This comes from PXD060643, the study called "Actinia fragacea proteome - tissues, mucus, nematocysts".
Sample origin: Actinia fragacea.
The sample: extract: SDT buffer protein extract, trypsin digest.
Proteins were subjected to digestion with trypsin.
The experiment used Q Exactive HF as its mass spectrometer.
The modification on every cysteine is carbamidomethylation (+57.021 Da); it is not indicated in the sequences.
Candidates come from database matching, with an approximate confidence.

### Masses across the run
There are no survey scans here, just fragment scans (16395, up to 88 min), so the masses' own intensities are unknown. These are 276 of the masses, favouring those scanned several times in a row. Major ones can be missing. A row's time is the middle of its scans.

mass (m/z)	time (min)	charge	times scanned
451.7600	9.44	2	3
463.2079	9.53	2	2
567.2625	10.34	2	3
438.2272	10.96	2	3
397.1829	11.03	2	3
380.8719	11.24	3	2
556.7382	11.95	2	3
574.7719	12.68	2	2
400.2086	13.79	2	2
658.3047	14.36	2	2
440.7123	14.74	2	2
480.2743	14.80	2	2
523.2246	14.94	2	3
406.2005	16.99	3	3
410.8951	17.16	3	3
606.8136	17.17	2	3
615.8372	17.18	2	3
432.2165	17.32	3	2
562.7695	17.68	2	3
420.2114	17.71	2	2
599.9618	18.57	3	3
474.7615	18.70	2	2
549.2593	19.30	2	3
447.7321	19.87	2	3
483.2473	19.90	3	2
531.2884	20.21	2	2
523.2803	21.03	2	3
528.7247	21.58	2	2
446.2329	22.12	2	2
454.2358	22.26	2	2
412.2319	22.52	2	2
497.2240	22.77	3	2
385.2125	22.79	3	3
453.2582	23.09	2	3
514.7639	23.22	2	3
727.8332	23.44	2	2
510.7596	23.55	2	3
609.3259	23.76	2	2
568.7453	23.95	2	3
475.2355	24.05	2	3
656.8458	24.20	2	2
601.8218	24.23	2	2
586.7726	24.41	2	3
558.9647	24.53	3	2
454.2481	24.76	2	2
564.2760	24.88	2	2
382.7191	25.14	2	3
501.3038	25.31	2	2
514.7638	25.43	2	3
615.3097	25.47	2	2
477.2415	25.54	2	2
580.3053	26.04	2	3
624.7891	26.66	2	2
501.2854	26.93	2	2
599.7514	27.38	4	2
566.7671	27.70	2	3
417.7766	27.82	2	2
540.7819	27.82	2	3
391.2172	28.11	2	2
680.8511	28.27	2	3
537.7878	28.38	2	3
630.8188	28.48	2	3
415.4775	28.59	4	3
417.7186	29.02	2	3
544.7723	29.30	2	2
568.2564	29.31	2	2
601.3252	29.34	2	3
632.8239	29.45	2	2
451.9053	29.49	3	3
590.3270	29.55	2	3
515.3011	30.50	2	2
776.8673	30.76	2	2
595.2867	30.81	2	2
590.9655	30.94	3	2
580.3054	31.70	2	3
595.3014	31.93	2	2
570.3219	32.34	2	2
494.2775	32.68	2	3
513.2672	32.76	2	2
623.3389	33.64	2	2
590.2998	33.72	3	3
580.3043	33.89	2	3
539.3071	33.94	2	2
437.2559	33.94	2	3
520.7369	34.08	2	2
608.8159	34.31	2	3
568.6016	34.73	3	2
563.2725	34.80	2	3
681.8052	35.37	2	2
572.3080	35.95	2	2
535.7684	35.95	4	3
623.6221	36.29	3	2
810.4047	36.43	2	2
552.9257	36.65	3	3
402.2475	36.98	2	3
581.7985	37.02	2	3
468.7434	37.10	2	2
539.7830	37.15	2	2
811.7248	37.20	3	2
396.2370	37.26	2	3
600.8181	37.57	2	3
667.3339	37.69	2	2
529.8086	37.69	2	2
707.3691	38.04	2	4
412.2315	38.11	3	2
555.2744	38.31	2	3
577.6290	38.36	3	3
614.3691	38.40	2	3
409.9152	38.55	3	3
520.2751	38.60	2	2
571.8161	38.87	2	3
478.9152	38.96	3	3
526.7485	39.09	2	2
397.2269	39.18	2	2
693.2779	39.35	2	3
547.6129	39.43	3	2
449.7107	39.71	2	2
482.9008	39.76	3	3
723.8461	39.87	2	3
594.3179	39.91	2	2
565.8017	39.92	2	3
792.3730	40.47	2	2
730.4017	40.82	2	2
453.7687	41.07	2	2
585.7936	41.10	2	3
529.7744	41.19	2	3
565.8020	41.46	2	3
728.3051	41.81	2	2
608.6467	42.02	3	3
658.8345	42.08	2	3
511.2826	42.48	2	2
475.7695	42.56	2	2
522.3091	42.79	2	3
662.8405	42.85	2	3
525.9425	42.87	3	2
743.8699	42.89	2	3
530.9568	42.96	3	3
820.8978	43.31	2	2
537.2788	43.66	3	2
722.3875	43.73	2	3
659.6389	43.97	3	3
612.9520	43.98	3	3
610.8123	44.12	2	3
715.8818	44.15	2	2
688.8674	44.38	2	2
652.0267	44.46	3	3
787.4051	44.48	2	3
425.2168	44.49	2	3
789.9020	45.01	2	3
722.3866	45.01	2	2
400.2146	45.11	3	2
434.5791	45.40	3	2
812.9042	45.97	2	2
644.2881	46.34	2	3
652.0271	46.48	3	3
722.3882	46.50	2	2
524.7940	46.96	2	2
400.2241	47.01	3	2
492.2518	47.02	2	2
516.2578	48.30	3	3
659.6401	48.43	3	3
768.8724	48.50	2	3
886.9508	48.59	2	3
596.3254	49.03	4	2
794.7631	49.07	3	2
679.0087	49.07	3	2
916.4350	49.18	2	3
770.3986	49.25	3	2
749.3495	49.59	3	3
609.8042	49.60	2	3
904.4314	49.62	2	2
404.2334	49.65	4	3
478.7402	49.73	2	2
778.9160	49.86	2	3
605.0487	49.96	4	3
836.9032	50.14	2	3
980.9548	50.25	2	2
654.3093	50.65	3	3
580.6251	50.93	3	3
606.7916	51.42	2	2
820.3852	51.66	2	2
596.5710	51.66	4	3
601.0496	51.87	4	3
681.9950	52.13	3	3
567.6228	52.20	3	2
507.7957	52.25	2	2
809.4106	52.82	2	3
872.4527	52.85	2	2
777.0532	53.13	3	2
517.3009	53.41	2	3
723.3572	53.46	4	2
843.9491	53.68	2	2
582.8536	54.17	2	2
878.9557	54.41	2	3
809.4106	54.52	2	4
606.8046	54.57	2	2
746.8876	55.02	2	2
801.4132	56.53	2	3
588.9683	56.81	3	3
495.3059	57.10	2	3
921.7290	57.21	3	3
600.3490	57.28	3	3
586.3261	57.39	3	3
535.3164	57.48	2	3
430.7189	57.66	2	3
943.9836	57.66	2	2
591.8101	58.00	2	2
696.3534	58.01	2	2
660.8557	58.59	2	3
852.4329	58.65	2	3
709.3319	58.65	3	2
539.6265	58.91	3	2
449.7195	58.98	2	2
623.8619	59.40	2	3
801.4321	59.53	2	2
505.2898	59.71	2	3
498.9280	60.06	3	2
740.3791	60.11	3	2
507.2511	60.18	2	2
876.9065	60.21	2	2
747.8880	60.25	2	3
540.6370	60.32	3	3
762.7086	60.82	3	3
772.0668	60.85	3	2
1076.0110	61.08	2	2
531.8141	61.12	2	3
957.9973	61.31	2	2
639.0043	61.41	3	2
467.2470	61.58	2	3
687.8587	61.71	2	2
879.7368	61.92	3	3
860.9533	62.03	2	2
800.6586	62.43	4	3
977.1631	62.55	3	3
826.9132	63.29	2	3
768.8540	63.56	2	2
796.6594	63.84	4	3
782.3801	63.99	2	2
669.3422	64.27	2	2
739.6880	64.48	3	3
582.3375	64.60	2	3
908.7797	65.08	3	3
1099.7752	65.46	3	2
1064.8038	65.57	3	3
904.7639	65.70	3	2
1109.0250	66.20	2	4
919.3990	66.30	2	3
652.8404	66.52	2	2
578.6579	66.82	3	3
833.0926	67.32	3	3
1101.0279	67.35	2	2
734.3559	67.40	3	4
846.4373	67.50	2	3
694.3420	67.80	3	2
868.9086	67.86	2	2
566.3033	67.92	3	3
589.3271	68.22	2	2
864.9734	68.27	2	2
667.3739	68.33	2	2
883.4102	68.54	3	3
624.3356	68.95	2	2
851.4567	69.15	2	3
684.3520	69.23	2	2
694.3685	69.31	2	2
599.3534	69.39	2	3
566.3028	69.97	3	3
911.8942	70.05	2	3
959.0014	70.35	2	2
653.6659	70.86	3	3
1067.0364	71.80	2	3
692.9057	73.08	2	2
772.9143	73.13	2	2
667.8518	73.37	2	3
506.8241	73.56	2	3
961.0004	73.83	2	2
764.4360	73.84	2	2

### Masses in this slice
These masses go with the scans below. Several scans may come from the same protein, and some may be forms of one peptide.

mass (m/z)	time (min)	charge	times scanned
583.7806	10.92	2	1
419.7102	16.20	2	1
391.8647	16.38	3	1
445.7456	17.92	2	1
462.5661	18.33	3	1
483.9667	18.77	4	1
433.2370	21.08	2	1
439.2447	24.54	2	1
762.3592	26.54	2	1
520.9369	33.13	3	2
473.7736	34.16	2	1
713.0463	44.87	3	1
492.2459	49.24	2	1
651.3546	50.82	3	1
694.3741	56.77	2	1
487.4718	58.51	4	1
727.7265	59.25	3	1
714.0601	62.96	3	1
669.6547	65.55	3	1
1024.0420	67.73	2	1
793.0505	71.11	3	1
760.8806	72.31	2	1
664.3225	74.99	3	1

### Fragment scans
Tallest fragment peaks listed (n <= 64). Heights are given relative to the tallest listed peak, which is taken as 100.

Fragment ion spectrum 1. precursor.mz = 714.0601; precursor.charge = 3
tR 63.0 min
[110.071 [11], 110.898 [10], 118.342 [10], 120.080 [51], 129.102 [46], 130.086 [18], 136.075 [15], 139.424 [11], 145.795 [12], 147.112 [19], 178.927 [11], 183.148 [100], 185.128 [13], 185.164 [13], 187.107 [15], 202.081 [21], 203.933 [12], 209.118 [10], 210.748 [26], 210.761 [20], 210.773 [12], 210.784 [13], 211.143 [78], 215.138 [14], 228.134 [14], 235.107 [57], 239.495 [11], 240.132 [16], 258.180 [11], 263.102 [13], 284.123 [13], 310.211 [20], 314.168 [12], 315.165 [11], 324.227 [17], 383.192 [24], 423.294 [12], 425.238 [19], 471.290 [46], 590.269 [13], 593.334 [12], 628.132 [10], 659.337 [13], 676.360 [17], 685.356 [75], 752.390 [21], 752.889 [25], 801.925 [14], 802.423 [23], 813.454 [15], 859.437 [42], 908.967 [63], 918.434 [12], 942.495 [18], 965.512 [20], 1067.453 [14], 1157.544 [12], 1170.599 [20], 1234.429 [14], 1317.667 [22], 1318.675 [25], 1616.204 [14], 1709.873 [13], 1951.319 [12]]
Annotated peaks: y1 (147.112), y6 (685.356), y7 (813.454), y8 (942.495), y10 (1170.599), y11 (1317.667), y11^2 (659.337), y13^2 (752.390), y14^2 (801.925), y15^2 (859.437), y16^2 (908.967), y17^2 (965.512), y18^3 (676.360), b2 (211.143), b3 (324.227), b4 (423.294), y1-H2O (129.102), y1-NH3 (130.086), a2 (183.148), int VS (187.107), int FD-CO (235.107), int FD (263.102), int PIV (310.211), int VDV (314.168), int PIVD (425.238), imm F (120.080), y13^2 13C (752.889), y14^2 13C (802.423), y11 13C (1318.675)
Hits:
1) LPIVDVSVFDIEKPNQQAK (prob. 0.99)

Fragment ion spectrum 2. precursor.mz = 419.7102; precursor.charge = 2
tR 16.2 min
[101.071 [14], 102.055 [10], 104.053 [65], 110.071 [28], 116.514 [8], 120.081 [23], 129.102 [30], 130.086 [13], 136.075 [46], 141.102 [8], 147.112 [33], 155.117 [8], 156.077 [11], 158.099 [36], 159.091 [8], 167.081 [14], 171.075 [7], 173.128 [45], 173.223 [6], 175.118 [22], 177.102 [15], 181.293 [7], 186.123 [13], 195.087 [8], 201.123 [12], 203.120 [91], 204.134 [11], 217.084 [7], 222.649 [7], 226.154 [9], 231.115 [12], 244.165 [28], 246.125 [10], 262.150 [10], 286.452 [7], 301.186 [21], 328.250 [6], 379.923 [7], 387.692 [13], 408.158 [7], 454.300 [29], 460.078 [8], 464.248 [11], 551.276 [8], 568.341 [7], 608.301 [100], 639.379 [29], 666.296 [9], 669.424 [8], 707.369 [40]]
Annotated peaks: y1 (147.112), y2 (244.165), y3 (301.186), y4 (464.248), y5 (551.276), y6 (608.301), y7 (707.369), b2 (231.115), y1-H2O (129.102), y1-NH3 (130.086), y2-H2O (226.154), a2 (203.120), imm M (104.053), imm Y (136.075)
Hits:
1) MVGSYGPK (prob. 0.99)

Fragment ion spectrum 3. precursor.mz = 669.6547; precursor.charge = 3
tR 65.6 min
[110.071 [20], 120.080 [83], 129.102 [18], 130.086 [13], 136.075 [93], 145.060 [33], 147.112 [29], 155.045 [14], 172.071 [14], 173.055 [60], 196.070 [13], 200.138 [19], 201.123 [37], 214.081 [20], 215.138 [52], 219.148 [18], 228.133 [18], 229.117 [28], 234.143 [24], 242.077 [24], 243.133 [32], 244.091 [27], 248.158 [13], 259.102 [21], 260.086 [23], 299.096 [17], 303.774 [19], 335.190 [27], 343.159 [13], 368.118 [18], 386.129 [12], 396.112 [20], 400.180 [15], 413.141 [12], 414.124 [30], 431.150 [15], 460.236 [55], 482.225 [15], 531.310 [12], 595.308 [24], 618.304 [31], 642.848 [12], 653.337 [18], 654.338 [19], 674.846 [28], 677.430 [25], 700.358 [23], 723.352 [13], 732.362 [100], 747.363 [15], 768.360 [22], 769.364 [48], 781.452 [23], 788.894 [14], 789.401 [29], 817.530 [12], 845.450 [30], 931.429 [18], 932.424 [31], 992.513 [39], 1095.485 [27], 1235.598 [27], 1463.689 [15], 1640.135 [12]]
Annotated peaks: y1 (147.112), y2 (234.143), y3 (335.190), y4 (482.225), y5 (595.308), y6 (732.362), y7 (845.450), y8 (992.513), y10 (1235.598), y10^2 (618.304), y11^2 (674.846), y13^2 (788.894), b2 (173.055), b3 (260.086), b5 (431.150), y1-H2O (129.102), y1-NH3 (130.086), y5-CH4SO (531.310), y7-CH4SO (781.452), y11-CH4SO^2 (642.848), y12-H2O^2 (723.352), b2-H2O (155.045), b3-H2O (242.077), b4-H2O (299.096), b5-H2O (413.141), b5-NH3 (414.124), a2 (145.060), int GN (172.071), int NI-CO (200.138), int ID-CO (201.123), int NI (228.133), int ID (229.117), int NE (244.091), int SGN (259.102), int NID (343.159), int GNID (400.180), imm H (110.071), imm F (120.080)
Hits:
1) DGSGNIDLNEFLHLM(+15.99)TSK (prob. 0.99)

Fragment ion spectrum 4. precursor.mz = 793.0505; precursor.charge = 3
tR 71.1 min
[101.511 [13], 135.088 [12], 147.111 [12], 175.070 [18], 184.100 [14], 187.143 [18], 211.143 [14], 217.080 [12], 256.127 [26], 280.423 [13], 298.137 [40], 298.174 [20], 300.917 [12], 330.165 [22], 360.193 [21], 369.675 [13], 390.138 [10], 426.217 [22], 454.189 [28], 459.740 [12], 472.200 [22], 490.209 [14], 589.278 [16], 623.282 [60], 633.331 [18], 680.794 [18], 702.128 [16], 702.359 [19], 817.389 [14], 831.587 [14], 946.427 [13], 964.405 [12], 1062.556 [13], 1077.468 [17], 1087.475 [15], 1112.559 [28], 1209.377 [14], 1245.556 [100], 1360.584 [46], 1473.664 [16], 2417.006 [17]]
Annotated peaks: y3 (426.217), y6 (817.389), y7 (946.427), y8 (1077.468), y10 (1245.556), y10^2 (623.282), y11 (1360.584), y11^2 (680.794), y12 (1473.664), b2 (175.070), b5 (490.209), b6 (589.278), b7 (702.359), b3-H2O (256.127), b5-H2O (472.200), int DT (217.080), int TLD (330.165)
Hits:
1) SSVDTVITTLDPAMEDYLHNR (prob. 0.99)

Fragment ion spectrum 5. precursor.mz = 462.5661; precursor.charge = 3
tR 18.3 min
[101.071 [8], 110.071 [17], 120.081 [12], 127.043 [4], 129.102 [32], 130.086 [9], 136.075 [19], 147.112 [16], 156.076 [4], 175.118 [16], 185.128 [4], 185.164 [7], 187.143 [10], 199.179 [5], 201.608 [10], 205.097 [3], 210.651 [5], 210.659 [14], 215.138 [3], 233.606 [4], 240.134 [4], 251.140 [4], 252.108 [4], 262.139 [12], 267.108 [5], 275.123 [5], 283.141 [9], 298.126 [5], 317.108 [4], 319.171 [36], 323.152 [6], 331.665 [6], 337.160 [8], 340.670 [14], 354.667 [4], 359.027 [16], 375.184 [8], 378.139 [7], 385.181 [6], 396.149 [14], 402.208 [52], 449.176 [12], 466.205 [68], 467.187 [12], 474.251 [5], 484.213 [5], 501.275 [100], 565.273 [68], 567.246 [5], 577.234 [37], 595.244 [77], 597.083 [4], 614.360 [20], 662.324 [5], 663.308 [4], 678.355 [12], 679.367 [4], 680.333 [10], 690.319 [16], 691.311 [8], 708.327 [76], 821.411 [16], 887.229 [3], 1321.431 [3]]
Annotated peaks: y1 (175.118), y3 (319.171), y4 (466.205), y4^2 (233.606), y5 (565.273), y5^2 (283.141), y6 (678.355), b3 (396.149), b4 (467.187), b5 (595.244), b5^2 (298.126), b6 (708.327), b6^2 (354.667), b7 (821.411), y4-CH4SO^2 (201.608), y5-CH4SO (501.275), y5-CH4SO^2 (251.140), y6-CH4SO (614.360), b3-H2O (378.139), b4-H2O (449.176), b5-H2O (577.234), b6-H2O (690.319), b7-H2O^2 (402.208), a5 (567.246), a6 (680.333), int EH (267.108), int HAQ (337.160), imm Q (101.071), imm H (110.071)
Hits:
1) EEHAQIIVM(+15.99)GSR (prob. 0.99)

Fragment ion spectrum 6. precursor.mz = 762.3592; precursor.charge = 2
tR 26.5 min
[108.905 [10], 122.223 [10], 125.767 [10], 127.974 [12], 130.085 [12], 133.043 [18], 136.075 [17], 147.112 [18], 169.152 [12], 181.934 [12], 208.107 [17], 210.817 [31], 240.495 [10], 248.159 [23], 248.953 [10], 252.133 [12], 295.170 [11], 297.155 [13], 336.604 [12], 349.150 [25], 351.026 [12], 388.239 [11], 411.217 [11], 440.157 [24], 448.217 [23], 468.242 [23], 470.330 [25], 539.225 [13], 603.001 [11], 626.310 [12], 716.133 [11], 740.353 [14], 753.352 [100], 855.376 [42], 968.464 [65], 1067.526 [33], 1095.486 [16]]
Annotated peaks: y1 (147.112), y2 (248.159), y3 (411.217), y4 (468.242), y6 (626.310), y7 (740.353), y8 (855.376), y9 (968.464), y10 (1067.526), b3 (297.155), y1-NH3 (130.085), b2-H2O (208.107), b4-NH3 (440.157), b5-NH3 (539.225), b11-H2O (1095.486), parent-H2O^2 (753.352), imm C(cam) (133.043), imm Y (136.075)
Hits:
1) QPACVIDNGTGYTK (prob. 0.99)

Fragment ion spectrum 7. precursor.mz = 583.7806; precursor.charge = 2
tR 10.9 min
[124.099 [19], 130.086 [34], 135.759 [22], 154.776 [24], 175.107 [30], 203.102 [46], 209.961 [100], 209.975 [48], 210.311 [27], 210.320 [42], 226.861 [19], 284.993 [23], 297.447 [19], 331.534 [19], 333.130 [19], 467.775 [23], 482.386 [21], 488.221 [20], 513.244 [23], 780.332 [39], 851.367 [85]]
Annotated peaks: y8 (780.332), y9 (851.367), b2 (203.102), y1-NH3 (130.086), a2 (175.107)
Hits:
1) TTIASDSDGATK (prob. 0.90)

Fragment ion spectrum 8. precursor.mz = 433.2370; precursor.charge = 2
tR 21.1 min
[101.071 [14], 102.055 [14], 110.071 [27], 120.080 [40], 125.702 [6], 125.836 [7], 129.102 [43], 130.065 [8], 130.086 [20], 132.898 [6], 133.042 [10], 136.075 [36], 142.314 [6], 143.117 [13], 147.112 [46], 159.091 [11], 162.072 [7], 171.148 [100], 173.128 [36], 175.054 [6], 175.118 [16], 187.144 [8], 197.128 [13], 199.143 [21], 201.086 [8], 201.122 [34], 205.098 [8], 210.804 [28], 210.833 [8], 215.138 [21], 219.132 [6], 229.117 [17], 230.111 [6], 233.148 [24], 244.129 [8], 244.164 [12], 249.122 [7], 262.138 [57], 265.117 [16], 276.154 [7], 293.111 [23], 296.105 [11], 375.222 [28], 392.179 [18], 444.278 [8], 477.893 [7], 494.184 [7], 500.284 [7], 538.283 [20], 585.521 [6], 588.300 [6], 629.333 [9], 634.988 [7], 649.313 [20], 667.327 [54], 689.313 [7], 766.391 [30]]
Annotated peaks: y1 (147.112), y2 (262.138), y3 (375.222), y4 (538.283), y5 (667.327), y6 (766.391), b2 (199.143), y1-H2O (129.102), y1-NH3 (130.086), y2-H2O (244.129), y5-H2O (649.313), a2 (171.148), int VE-CO (201.122), int VE (229.117), int EY-CO (265.117), int EY (293.111), int VEY (392.179), imm E (102.055), imm Y (136.075)
Hits:
1) VVEYIDK (prob. 0.99)

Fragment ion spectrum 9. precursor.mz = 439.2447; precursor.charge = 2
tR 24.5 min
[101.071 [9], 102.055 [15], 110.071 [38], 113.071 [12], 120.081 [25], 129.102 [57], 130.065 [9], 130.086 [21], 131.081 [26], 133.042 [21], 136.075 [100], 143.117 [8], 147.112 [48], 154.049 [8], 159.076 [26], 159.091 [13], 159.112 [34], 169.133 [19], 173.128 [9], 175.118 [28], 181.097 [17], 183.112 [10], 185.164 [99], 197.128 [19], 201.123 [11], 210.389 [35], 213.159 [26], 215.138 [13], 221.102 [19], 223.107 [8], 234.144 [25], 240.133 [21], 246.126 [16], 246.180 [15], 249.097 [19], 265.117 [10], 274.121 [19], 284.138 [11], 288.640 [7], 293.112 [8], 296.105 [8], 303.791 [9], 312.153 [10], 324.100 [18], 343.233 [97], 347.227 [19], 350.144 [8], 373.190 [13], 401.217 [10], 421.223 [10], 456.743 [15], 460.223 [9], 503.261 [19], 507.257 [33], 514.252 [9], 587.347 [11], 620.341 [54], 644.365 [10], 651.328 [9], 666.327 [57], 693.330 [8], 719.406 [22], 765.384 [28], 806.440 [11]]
Annotated peaks: none
Hits: no reliable match

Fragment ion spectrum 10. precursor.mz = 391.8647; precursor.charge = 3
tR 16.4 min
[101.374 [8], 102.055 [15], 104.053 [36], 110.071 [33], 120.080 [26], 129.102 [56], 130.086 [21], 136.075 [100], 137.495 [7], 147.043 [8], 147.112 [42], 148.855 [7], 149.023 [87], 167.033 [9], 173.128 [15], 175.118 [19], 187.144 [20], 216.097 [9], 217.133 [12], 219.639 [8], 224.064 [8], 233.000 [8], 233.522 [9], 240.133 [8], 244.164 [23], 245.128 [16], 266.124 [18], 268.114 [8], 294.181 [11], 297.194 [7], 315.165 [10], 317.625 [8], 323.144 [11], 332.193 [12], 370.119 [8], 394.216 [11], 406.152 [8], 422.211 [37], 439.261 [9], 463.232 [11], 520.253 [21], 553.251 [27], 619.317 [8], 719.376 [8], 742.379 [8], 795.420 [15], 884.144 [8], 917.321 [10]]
Annotated peaks: none
Hits: no reliable match

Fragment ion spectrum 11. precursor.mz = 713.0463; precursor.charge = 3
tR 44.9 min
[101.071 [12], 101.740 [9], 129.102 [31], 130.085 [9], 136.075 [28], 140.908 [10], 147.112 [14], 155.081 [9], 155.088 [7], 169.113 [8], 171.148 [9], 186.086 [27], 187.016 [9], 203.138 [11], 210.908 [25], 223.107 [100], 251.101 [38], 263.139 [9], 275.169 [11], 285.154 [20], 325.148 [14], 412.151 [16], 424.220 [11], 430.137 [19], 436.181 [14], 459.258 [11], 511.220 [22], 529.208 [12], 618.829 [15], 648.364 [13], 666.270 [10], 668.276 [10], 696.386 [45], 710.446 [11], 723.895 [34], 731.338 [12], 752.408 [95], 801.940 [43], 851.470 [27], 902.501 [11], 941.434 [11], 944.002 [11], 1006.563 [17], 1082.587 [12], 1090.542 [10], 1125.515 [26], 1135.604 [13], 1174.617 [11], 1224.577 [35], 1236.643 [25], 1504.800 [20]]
Annotated peaks: y1 (147.112), y2 (275.169), y5 (648.364), y8 (1006.563), y9 (1135.604), y10 (1236.643), y10^2 (618.829), y12^2 (723.895), y13^2 (752.408), y14^2 (801.940), y15^2 (851.470), y17^2 (944.002), b2 (251.101), b4 (436.181), y1-H2O (129.102), y1-NH3 (130.085), a2 (223.107), int GP (155.081), int GQ (186.086), int GQV (285.154), imm Q (101.071), imm Y (136.075)
Hits:
1) SYGQVVGPITETTRPLYQK (prob. 0.99)

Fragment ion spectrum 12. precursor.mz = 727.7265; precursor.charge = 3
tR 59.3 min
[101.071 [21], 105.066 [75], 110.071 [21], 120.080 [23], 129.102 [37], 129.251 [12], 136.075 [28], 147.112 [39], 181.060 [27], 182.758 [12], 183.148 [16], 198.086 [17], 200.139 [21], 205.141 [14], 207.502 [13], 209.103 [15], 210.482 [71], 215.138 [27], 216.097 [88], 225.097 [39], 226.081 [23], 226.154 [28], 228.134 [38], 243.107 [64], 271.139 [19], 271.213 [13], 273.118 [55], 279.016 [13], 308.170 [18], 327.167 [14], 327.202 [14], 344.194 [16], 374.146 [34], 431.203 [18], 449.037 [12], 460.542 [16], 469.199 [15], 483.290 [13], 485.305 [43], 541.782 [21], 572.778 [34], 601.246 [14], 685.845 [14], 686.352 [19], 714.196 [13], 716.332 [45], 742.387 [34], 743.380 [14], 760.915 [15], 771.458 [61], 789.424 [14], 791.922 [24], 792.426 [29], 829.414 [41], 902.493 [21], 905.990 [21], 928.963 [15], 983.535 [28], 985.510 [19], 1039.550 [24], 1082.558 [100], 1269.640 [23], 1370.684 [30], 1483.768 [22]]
Annotated peaks: y1 (147.112), y7 (771.458), y8 (902.493), y9 (1039.550), y11 (1269.640), y12 (1370.684), y12^2 (685.845), y13 (1483.768), y13^2 (742.387), y14^2 (791.922), y18^2 (983.535), b2 (216.097), b3 (273.118), y1-H2O (129.102), b2-H2O (198.086), b5-NH3 (469.199), int GVN (271.139), int VNL (327.202), imm Q (101.071), imm H (110.071), y12^2 13C (686.352), y14^2 13C (792.426)
Hits:
1) SQGVNLVLTTEHMPTIEAIK (prob. 0.99)

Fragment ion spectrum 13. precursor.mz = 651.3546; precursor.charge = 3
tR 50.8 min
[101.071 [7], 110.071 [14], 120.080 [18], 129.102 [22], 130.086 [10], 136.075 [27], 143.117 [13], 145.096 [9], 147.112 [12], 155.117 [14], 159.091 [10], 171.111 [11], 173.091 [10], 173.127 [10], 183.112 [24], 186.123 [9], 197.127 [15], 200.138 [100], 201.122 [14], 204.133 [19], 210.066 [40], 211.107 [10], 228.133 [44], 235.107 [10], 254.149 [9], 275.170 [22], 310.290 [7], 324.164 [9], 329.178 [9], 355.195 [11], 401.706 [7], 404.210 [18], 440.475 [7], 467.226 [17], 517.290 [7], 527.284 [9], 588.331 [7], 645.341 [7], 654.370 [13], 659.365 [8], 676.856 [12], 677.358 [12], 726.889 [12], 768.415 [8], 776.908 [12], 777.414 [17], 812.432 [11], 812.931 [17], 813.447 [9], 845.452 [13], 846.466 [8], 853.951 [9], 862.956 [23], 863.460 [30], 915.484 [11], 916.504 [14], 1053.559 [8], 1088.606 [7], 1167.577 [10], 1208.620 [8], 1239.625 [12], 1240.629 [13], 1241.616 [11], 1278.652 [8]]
Annotated peaks: y1 (147.112), y2 (204.133), y3 (275.170), y4 (404.210), y5 (517.290), y6 (588.331), y7 (659.365), y10 (916.504), y11 (1053.559), y11^2 (527.284), y13 (1239.625), y14^2 (676.856), y16^2 (776.908), y17^2 (812.432), y18^2 (862.956), b2 (228.133), b3 (329.178), y1-H2O (129.102), y1-NH3 (130.086), y2-H2O (186.123), y18-H2O^2 (853.951), b2-NH3 (211.107), a2 (200.138), parent-H2O^3 (645.341), int LG-CO (143.117), int TA-CO (145.096), int LG (171.111), int TA (173.091), int TV-CO (173.127), int TV-H2O (183.112), int TV (201.122), imm H (110.071), y14^2 13C (677.358), y16^2 13C (777.414), y17^2 13C (812.931), y18^2 13C (863.460), y13 13C (1240.629)
Hits:
1) NLTATVLGEHASVAALEAGK (prob. 0.99)

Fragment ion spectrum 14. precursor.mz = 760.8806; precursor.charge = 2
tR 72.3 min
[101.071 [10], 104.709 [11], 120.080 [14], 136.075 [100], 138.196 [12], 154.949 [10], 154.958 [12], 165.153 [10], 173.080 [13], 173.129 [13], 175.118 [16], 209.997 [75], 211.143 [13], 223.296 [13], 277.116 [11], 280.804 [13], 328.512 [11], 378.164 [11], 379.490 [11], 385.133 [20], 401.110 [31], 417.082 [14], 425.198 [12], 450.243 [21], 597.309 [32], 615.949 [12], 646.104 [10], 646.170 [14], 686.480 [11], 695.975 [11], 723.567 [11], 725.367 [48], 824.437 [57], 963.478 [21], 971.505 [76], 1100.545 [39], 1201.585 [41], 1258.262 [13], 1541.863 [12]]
Annotated peaks: y1 (175.118), y3 (450.243), y4 (597.309), y5 (725.367), y6 (824.437), y7 (971.505), y8 (1100.545), y9 (1201.585), int EF (277.116), int TEF (378.164), imm Q (101.071), imm F (120.080), imm Y (136.075)
Hits:
1) VGYTEFVQFFQR (prob. 0.99)

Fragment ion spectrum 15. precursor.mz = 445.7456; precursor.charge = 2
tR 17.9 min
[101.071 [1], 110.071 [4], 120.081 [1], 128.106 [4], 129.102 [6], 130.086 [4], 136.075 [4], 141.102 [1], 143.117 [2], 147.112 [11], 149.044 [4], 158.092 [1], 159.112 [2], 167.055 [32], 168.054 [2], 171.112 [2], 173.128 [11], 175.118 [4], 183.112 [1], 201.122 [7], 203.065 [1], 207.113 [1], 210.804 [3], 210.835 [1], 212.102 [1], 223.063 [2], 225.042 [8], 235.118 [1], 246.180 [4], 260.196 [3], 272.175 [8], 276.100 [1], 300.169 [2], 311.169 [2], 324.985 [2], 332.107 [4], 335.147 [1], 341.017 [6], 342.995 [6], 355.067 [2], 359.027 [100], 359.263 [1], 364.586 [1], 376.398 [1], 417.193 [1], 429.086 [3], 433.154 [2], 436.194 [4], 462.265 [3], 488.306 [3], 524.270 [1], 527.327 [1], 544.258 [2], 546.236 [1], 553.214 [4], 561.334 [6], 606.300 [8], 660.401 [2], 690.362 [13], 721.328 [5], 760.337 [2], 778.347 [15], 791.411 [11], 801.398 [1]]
Annotated peaks: y1 (147.112), y2 (246.180), y3 (359.263), y4 (488.306), y6 (690.362), y7 (791.411), b2 (201.122), y1-H2O (129.102), y1-NH3 (130.086), b2-H2O (183.112), a2 (173.128)
Hits:
1) VTSDELVK (prob. 0.95)

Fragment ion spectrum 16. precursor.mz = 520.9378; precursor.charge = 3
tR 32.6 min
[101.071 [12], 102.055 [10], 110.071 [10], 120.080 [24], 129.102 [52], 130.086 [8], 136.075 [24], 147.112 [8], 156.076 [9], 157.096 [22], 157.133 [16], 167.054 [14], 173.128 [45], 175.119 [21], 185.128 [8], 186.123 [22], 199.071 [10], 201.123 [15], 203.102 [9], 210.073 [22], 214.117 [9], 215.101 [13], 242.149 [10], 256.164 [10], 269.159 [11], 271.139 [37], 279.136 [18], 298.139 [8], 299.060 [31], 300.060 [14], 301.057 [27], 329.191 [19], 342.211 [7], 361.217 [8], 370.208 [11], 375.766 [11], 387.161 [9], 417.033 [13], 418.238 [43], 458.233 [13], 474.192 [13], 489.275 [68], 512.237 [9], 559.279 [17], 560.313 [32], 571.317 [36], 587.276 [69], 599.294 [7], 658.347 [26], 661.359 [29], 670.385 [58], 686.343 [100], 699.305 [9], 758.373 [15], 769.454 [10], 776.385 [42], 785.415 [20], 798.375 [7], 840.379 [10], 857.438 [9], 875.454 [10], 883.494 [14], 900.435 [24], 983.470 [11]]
Annotated peaks: y1 (175.119), y3 (361.217), y4 (418.238), y5 (489.275), y6 (560.313), y7 (661.359), y8 (776.385), y9 (875.454), b3 (387.161), b4 (474.192), b5 (587.276), b6 (686.343), b7 (785.415), b8 (900.435), y8-H2O (758.373), y9-H2O (857.438), b9-H2O (983.470), a5 (559.279), a6 (658.347)
Hits:
1) RDDSLVVDTAAGSVR (prob. 0.99)

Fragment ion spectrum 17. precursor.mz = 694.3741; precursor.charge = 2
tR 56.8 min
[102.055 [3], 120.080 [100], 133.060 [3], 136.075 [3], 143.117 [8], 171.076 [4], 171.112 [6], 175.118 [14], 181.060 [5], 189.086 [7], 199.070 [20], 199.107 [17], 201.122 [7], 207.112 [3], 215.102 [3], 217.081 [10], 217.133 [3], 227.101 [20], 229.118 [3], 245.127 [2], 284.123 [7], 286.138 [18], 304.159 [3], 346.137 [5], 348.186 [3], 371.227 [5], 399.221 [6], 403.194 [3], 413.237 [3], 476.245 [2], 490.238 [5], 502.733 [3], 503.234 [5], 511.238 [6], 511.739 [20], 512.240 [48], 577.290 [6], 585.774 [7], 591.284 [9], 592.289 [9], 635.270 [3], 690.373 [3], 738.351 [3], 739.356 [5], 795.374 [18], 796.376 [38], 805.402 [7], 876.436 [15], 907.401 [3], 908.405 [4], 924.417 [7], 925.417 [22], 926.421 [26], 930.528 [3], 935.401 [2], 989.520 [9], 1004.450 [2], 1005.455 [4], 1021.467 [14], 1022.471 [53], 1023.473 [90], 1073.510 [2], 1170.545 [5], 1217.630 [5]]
Annotated peaks: y3 (348.186), y4 (476.245), y5 (577.290), y6 (690.373), y7 (805.402), y8 (876.436), y9 (989.520), y11 (1217.630), b2 (171.112), b3 (286.138), b4 (399.221), a2 (143.117), a4 (371.227)
Hits:
1) AVDILADITQNSK (prob. 0.90)
Probable co-eluting peptide: ESFPEGFTWER/2 at m/z 692.81, with y1 (175.118), b2 (217.081), y2 (304.159), y3 (490.238), y4 (591.284), y5 (738.351), y6 (795.374), y7 (924.417), y8 (1021.467)

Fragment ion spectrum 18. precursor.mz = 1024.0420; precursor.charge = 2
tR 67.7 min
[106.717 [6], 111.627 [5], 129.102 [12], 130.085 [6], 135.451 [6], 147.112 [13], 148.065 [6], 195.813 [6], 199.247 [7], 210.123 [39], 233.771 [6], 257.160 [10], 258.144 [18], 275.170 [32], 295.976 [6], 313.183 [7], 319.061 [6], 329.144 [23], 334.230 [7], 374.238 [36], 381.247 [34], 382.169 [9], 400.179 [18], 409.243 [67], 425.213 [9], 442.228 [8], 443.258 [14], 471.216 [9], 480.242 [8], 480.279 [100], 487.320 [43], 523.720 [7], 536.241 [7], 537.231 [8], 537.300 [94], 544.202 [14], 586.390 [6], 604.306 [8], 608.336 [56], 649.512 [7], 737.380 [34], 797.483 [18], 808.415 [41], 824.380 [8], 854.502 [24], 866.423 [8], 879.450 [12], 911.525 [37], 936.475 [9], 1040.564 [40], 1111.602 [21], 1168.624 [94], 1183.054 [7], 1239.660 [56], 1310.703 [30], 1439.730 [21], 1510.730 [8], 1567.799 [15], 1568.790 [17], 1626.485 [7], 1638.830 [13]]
Annotated peaks: y1 (147.112), y2 (275.170), y3 (374.238), y4 (487.320), y5 (586.390), y7 (797.483), y8 (854.502), y9 (911.525), y10 (1040.564), y11 (1111.602), y12 (1168.624), y13 (1239.660), y14 (1310.703), y15 (1439.730), y17 (1567.799), y18 (1638.830), b4 (409.243), b5 (480.279), b6 (537.300), b7 (608.336), b8 (737.380), b9 (808.415), b10 (879.450), b11 (936.475), y1-H2O (129.102), y1-NH3 (130.085), y2-H2O (257.160), y2-NH3 (258.144), a4 (381.247), int LAGA (313.183), int AGAE (329.144), y17 13C (1568.790)
Hits:
1) (-17.03)-QALLAGAEAAGAEGGPNVIVQK (prob. 0.99)

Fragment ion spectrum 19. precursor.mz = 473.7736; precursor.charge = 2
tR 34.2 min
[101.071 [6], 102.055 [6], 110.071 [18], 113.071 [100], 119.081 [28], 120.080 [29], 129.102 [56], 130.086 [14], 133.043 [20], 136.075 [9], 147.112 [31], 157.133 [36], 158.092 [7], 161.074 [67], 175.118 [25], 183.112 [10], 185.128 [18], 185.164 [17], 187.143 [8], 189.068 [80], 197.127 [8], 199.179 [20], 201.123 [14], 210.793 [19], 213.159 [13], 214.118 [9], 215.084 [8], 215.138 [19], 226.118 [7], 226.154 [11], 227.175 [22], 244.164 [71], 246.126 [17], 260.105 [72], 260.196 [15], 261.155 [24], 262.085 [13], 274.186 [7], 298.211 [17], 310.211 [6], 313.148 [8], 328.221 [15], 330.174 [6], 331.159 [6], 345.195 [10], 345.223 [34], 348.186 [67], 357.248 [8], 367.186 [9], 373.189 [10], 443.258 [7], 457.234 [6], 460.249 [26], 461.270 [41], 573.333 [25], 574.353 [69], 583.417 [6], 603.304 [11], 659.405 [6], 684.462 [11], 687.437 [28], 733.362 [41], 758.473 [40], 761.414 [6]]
Annotated peaks: y1 (147.112), y2 (261.155), y3 (348.186), y4 (461.270), y5 (574.353), y6 (687.437), y7 (758.473), b2 (189.068), b3 (260.105), b4 (373.189), y1-H2O (129.102), y1-NH3 (130.086), y3-H2O (330.174), y3-NH3 (331.159), y4-H2O (443.258), a2 (161.074), a4 (345.195), int AII (298.211)
Hits:
1) GMAIIISNK (prob. 0.99)
Probable co-eluting peptide: GGVCIDLGR/2 at m/z 473.74, with y1 (175.118), b3 (214.118), y3 (345.223), y4 (460.249), y5 (573.333), y6 (733.362)

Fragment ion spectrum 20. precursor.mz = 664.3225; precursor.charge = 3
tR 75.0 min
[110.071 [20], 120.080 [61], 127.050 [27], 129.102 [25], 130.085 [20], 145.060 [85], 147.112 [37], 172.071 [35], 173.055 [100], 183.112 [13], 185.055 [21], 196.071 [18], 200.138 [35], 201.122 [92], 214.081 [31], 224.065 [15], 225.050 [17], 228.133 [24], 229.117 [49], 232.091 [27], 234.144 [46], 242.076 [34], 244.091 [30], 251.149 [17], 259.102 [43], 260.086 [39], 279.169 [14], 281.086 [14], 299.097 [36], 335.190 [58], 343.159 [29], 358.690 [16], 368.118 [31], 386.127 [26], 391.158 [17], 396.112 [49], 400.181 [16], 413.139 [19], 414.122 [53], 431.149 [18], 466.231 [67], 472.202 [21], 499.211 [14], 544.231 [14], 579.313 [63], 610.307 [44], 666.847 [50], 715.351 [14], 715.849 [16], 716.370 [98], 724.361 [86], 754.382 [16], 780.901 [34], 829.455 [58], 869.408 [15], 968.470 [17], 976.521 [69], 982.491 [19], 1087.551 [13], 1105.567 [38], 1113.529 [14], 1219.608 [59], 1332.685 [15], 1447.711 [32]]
Against scan 3, this peptide measures about 16.00 Da lighter. Shared peaks include that scan's b2, b3, b5, y1, y2 and y3. Moved by the same mass: scan 3's y4 to 466.231, y5 to 579.313, y6 to 716.370, y7 to 829.455, y8 to 976.521.
Annotated peaks: y1 (147.112), y2 (234.144), y3 (335.190), y4 (466.231), y5 (579.313), y6 (716.370), y6^2 (358.690), y7 (829.455), y8 (976.521), y9 (1105.567), y10 (1219.608), y10^2 (610.307), y11 (1332.685), y11^2 (666.847), y12 (1447.711), y12^2 (724.361), y13^2 (780.901), b2 (173.055), b3 (260.086), b5 (431.149), b6 (544.231), y1-H2O (129.102), y1-NH3 (130.085), y9-H2O (1087.551), y12-H2O^2 (715.351), y12-NH3^2 (715.849), b3-H2O (242.076), b4-H2O (299.097), b5-H2O (413.139), b5-NH3 (414.122), a2 (145.060), a3 (232.091), int GN (172.071), int NI-CO (200.138), int ID-CO (201.122), int NI (228.133), int ID (229.117), int NE (244.091), int LH (251.149), int SGN (259.102), int NID (343.159), int NEF (391.158), int GNID (400.181), int DLNE (472.202), imm H (110.071), imm F (120.080)
Hits:
1) DGSGNIDLNEFLHLMTSK (prob. 0.99)

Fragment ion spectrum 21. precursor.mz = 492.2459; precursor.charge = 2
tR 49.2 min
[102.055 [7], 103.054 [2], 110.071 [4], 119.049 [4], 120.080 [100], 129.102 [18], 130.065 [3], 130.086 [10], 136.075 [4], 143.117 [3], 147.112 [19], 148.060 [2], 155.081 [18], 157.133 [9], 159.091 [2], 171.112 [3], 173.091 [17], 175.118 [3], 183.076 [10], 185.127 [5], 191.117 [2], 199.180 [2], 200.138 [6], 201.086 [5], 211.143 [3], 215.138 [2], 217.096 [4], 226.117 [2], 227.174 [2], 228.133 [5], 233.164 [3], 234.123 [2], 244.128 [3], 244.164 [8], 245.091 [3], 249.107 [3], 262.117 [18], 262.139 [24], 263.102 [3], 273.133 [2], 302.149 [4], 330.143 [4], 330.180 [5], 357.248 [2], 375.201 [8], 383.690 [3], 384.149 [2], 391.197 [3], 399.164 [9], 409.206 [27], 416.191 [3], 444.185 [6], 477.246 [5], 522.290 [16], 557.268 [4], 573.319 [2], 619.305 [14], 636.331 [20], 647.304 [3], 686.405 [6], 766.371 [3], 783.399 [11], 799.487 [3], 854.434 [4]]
Annotated peaks: y1 (147.112), y2 (262.139), y3 (409.206), y4 (522.290), y5 (636.331), y6 (783.399), y7 (854.434), b2 (201.086), y1-H2O (129.102), y1-NH3 (130.086), y2-H2O (244.128), y3-H2O (391.197), y5-NH3 (619.305), y6-NH3 (766.371), y6-NH3^2 (383.690), b2-H2O (183.076), b3-H2O (330.143), b4-H2O (444.185), b5-H2O (557.268), a1 (102.055), a2 (173.091), int NL-CO (200.138), int NL (228.133), int FN-CO (234.123), int FN (262.117), int FD (263.102), int FNL (375.201), imm F (120.080)
Hits:
1) EAFNLFDK (prob. 0.99)

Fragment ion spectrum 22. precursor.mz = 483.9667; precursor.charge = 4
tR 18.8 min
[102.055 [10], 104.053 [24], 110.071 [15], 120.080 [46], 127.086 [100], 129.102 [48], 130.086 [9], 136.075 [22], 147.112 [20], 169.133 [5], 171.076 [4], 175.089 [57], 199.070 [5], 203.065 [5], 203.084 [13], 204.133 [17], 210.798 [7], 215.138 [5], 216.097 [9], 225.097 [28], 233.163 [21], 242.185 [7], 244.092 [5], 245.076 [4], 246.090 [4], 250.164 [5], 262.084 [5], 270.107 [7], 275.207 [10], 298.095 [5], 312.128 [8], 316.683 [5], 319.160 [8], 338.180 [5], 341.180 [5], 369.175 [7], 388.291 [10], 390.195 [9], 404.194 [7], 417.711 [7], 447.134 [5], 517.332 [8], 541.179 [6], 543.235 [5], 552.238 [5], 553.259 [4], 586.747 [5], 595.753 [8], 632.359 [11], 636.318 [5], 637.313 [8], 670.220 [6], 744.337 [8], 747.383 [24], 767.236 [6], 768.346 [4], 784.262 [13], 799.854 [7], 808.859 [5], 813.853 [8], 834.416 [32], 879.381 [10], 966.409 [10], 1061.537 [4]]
Annotated peaks: y1 (147.112), y2 (275.207), y3 (388.291), y4 (517.332), y5 (632.359), y5^2 (316.683), y6 (747.383), y7 (834.416), y7^2 (417.711), y9 (1061.537), y12^2 (744.337), y13^2 (808.859), b2 (203.084), y1-H2O (129.102), y1-NH3 (130.086), y4-H2O^2 (250.164), y13-H2O^2 (799.854), a2 (175.089), int SDDE (447.134), int NECH (541.179), imm E (102.055), imm M (104.053), imm H (110.071)
Hits:
1) AMNECHENLSDDELKK (prob. 0.99)

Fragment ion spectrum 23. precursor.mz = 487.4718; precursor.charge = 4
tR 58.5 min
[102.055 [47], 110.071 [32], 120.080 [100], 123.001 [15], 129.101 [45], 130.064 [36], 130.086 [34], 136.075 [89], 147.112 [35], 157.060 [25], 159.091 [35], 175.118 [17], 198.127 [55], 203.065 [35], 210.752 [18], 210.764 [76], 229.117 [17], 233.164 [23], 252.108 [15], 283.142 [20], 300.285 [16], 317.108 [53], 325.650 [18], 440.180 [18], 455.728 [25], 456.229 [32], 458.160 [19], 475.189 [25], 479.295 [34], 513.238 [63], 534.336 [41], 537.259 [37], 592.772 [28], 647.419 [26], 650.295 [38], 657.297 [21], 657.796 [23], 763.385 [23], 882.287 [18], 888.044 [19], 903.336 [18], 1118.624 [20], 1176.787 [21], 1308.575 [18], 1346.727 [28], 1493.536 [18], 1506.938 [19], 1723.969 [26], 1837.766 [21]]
Annotated peaks: y1 (147.112), y4 (513.238), y5 (650.295), y5^2 (325.650), y6 (763.385), y7^2 (455.728), y8^2 (537.259), b2 (203.065), b3 (317.108), y1-H2O (129.101), y1-NH3 (130.086), y9-H2O^2 (592.772), y10-H2O^2 (657.297), int HN (252.108), int EYF (440.180), imm E (102.055), imm H (110.071), imm F (120.080), imm Y (136.075), imm W (159.091), y10-H2O^2 13C (657.796)
Hits:
1) SDNWLEEYFLHHNDK (prob. 0.99)

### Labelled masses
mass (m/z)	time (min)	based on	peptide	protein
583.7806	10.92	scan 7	TTIASDSDGATK	Glutamic acid-rich protein-like (A0A6P8HPD5)
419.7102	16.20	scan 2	MVGSYGPK	Rho GDP-dissociation inhibitor 3 (A0A6P8HUR1)
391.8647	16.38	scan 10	unlabelled	-
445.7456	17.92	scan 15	VTSDELVK	Carboxylic ester hydrolase (A0A6P8I6I9)
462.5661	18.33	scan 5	EEHAQIIVM(+15.99)GSR	Uncharacterized protein LOC116306811 (A0A6P8J433)
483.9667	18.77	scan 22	AMNECHENLSDDELKK	Calmodulin-like isoform X1 (A0A6P8J5S5)
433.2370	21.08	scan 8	VVEYIDK	Serine hydroxymethyltransferase (A0A6P8HUZ8)
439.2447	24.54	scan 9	unlabelled	-
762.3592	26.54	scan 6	QPACVIDNGTGYTK	Actin-related protein 3 (A0A6P8J1Y2)
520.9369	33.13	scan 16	RDDSLVVDTAAGSVR	Carboxylic ester hydrolase (A0A6P8I6I9)
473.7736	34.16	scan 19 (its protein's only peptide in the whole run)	GMAIIISNK	Caspase-3-like isoform X1 (A0A6P8IR53) (rests on one peptide)
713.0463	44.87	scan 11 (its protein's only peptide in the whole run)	SYGQVVGPITETTRPLYQK	Lamina-associated polypeptide 2-like isoform X1 (A0A6P8IGT1) (rests on one peptide)
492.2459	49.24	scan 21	EAFNLFDK	Calmodulin-like isoform X1 (A0A6P8J5S5)
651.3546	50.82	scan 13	NLTATVLGEHASVAALEAGK	3-ketoacyl-CoA thiolase, mitochondrial-like (A0A6P8J7X2)
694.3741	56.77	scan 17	AVDILADITQNSK	Mitochondrial-processing peptidase subunit beta (A0A6P8IZ41)
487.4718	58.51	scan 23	SDNWLEEYFLHHNDK	Riboflavin-binding protein-like (A0A6P8J4S3)
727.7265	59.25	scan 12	SQGVNLVLTTEHMPTIEAIK	Protein PRRC1-like (A0A6P8HYT2)
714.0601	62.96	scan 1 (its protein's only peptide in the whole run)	LPIVDVSVFDIEKPNQQAK	Collagen alpha chain-like (A0A6P8IHH8) (rests on one peptide)
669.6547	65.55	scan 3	DGSGNIDLNEFLHLM(+15.99)TSK	Calmodulin-like isoform X1 (A0A6P8J5S5)
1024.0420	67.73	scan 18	(-17.03)-QALLAGAEAAGAEGGPNVIVQK	Rho GDP-dissociation inhibitor 3 (A0A6P8HUR1)
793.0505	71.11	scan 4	SSVDTVITTLDPAMEDYLHNR	Protein PRRC1-like (A0A6P8HYT2)
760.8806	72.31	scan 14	VGYTEFVQFFQR	Calmodulin-like isoform X1 (A0A6P8J5S5)
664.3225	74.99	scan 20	DGSGNIDLNEFLHLMTSK	Calmodulin-like isoform X1 (A0A6P8J5S5)

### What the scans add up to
- Scans 2 and 18: 2 peptides of Rho GDP-dissociation inhibitor 3 (LOC116295375, A0A6P8HUR1, Actinia tenebrosa). These scans cover residues 49-70 and 140-147 of its 198 residues.
- Scans 3, 14, 20, 21 and 22: 4 peptides of Calmodulin-like isoform X1 (LOC116309065, A0A6P8J5S5, Actinia tenebrosa). These scans cover residues 52-59, 96-113, 144-159 and 172-183 of its 185 residues.
- Scans 4 and 12: 2 peptides of Protein PRRC1-like (LOC116297465, A0A6P8HYT2, Actinia tenebrosa). These scans cover residues 164-204 of its 382 residues.
- Scans 15 and 16: 2 peptides of Carboxylic ester hydrolase (LOC116299093, A0A6P8I6I9, Actinia tenebrosa). These scans cover residues 22-36 and 258-265 of its 582 residues.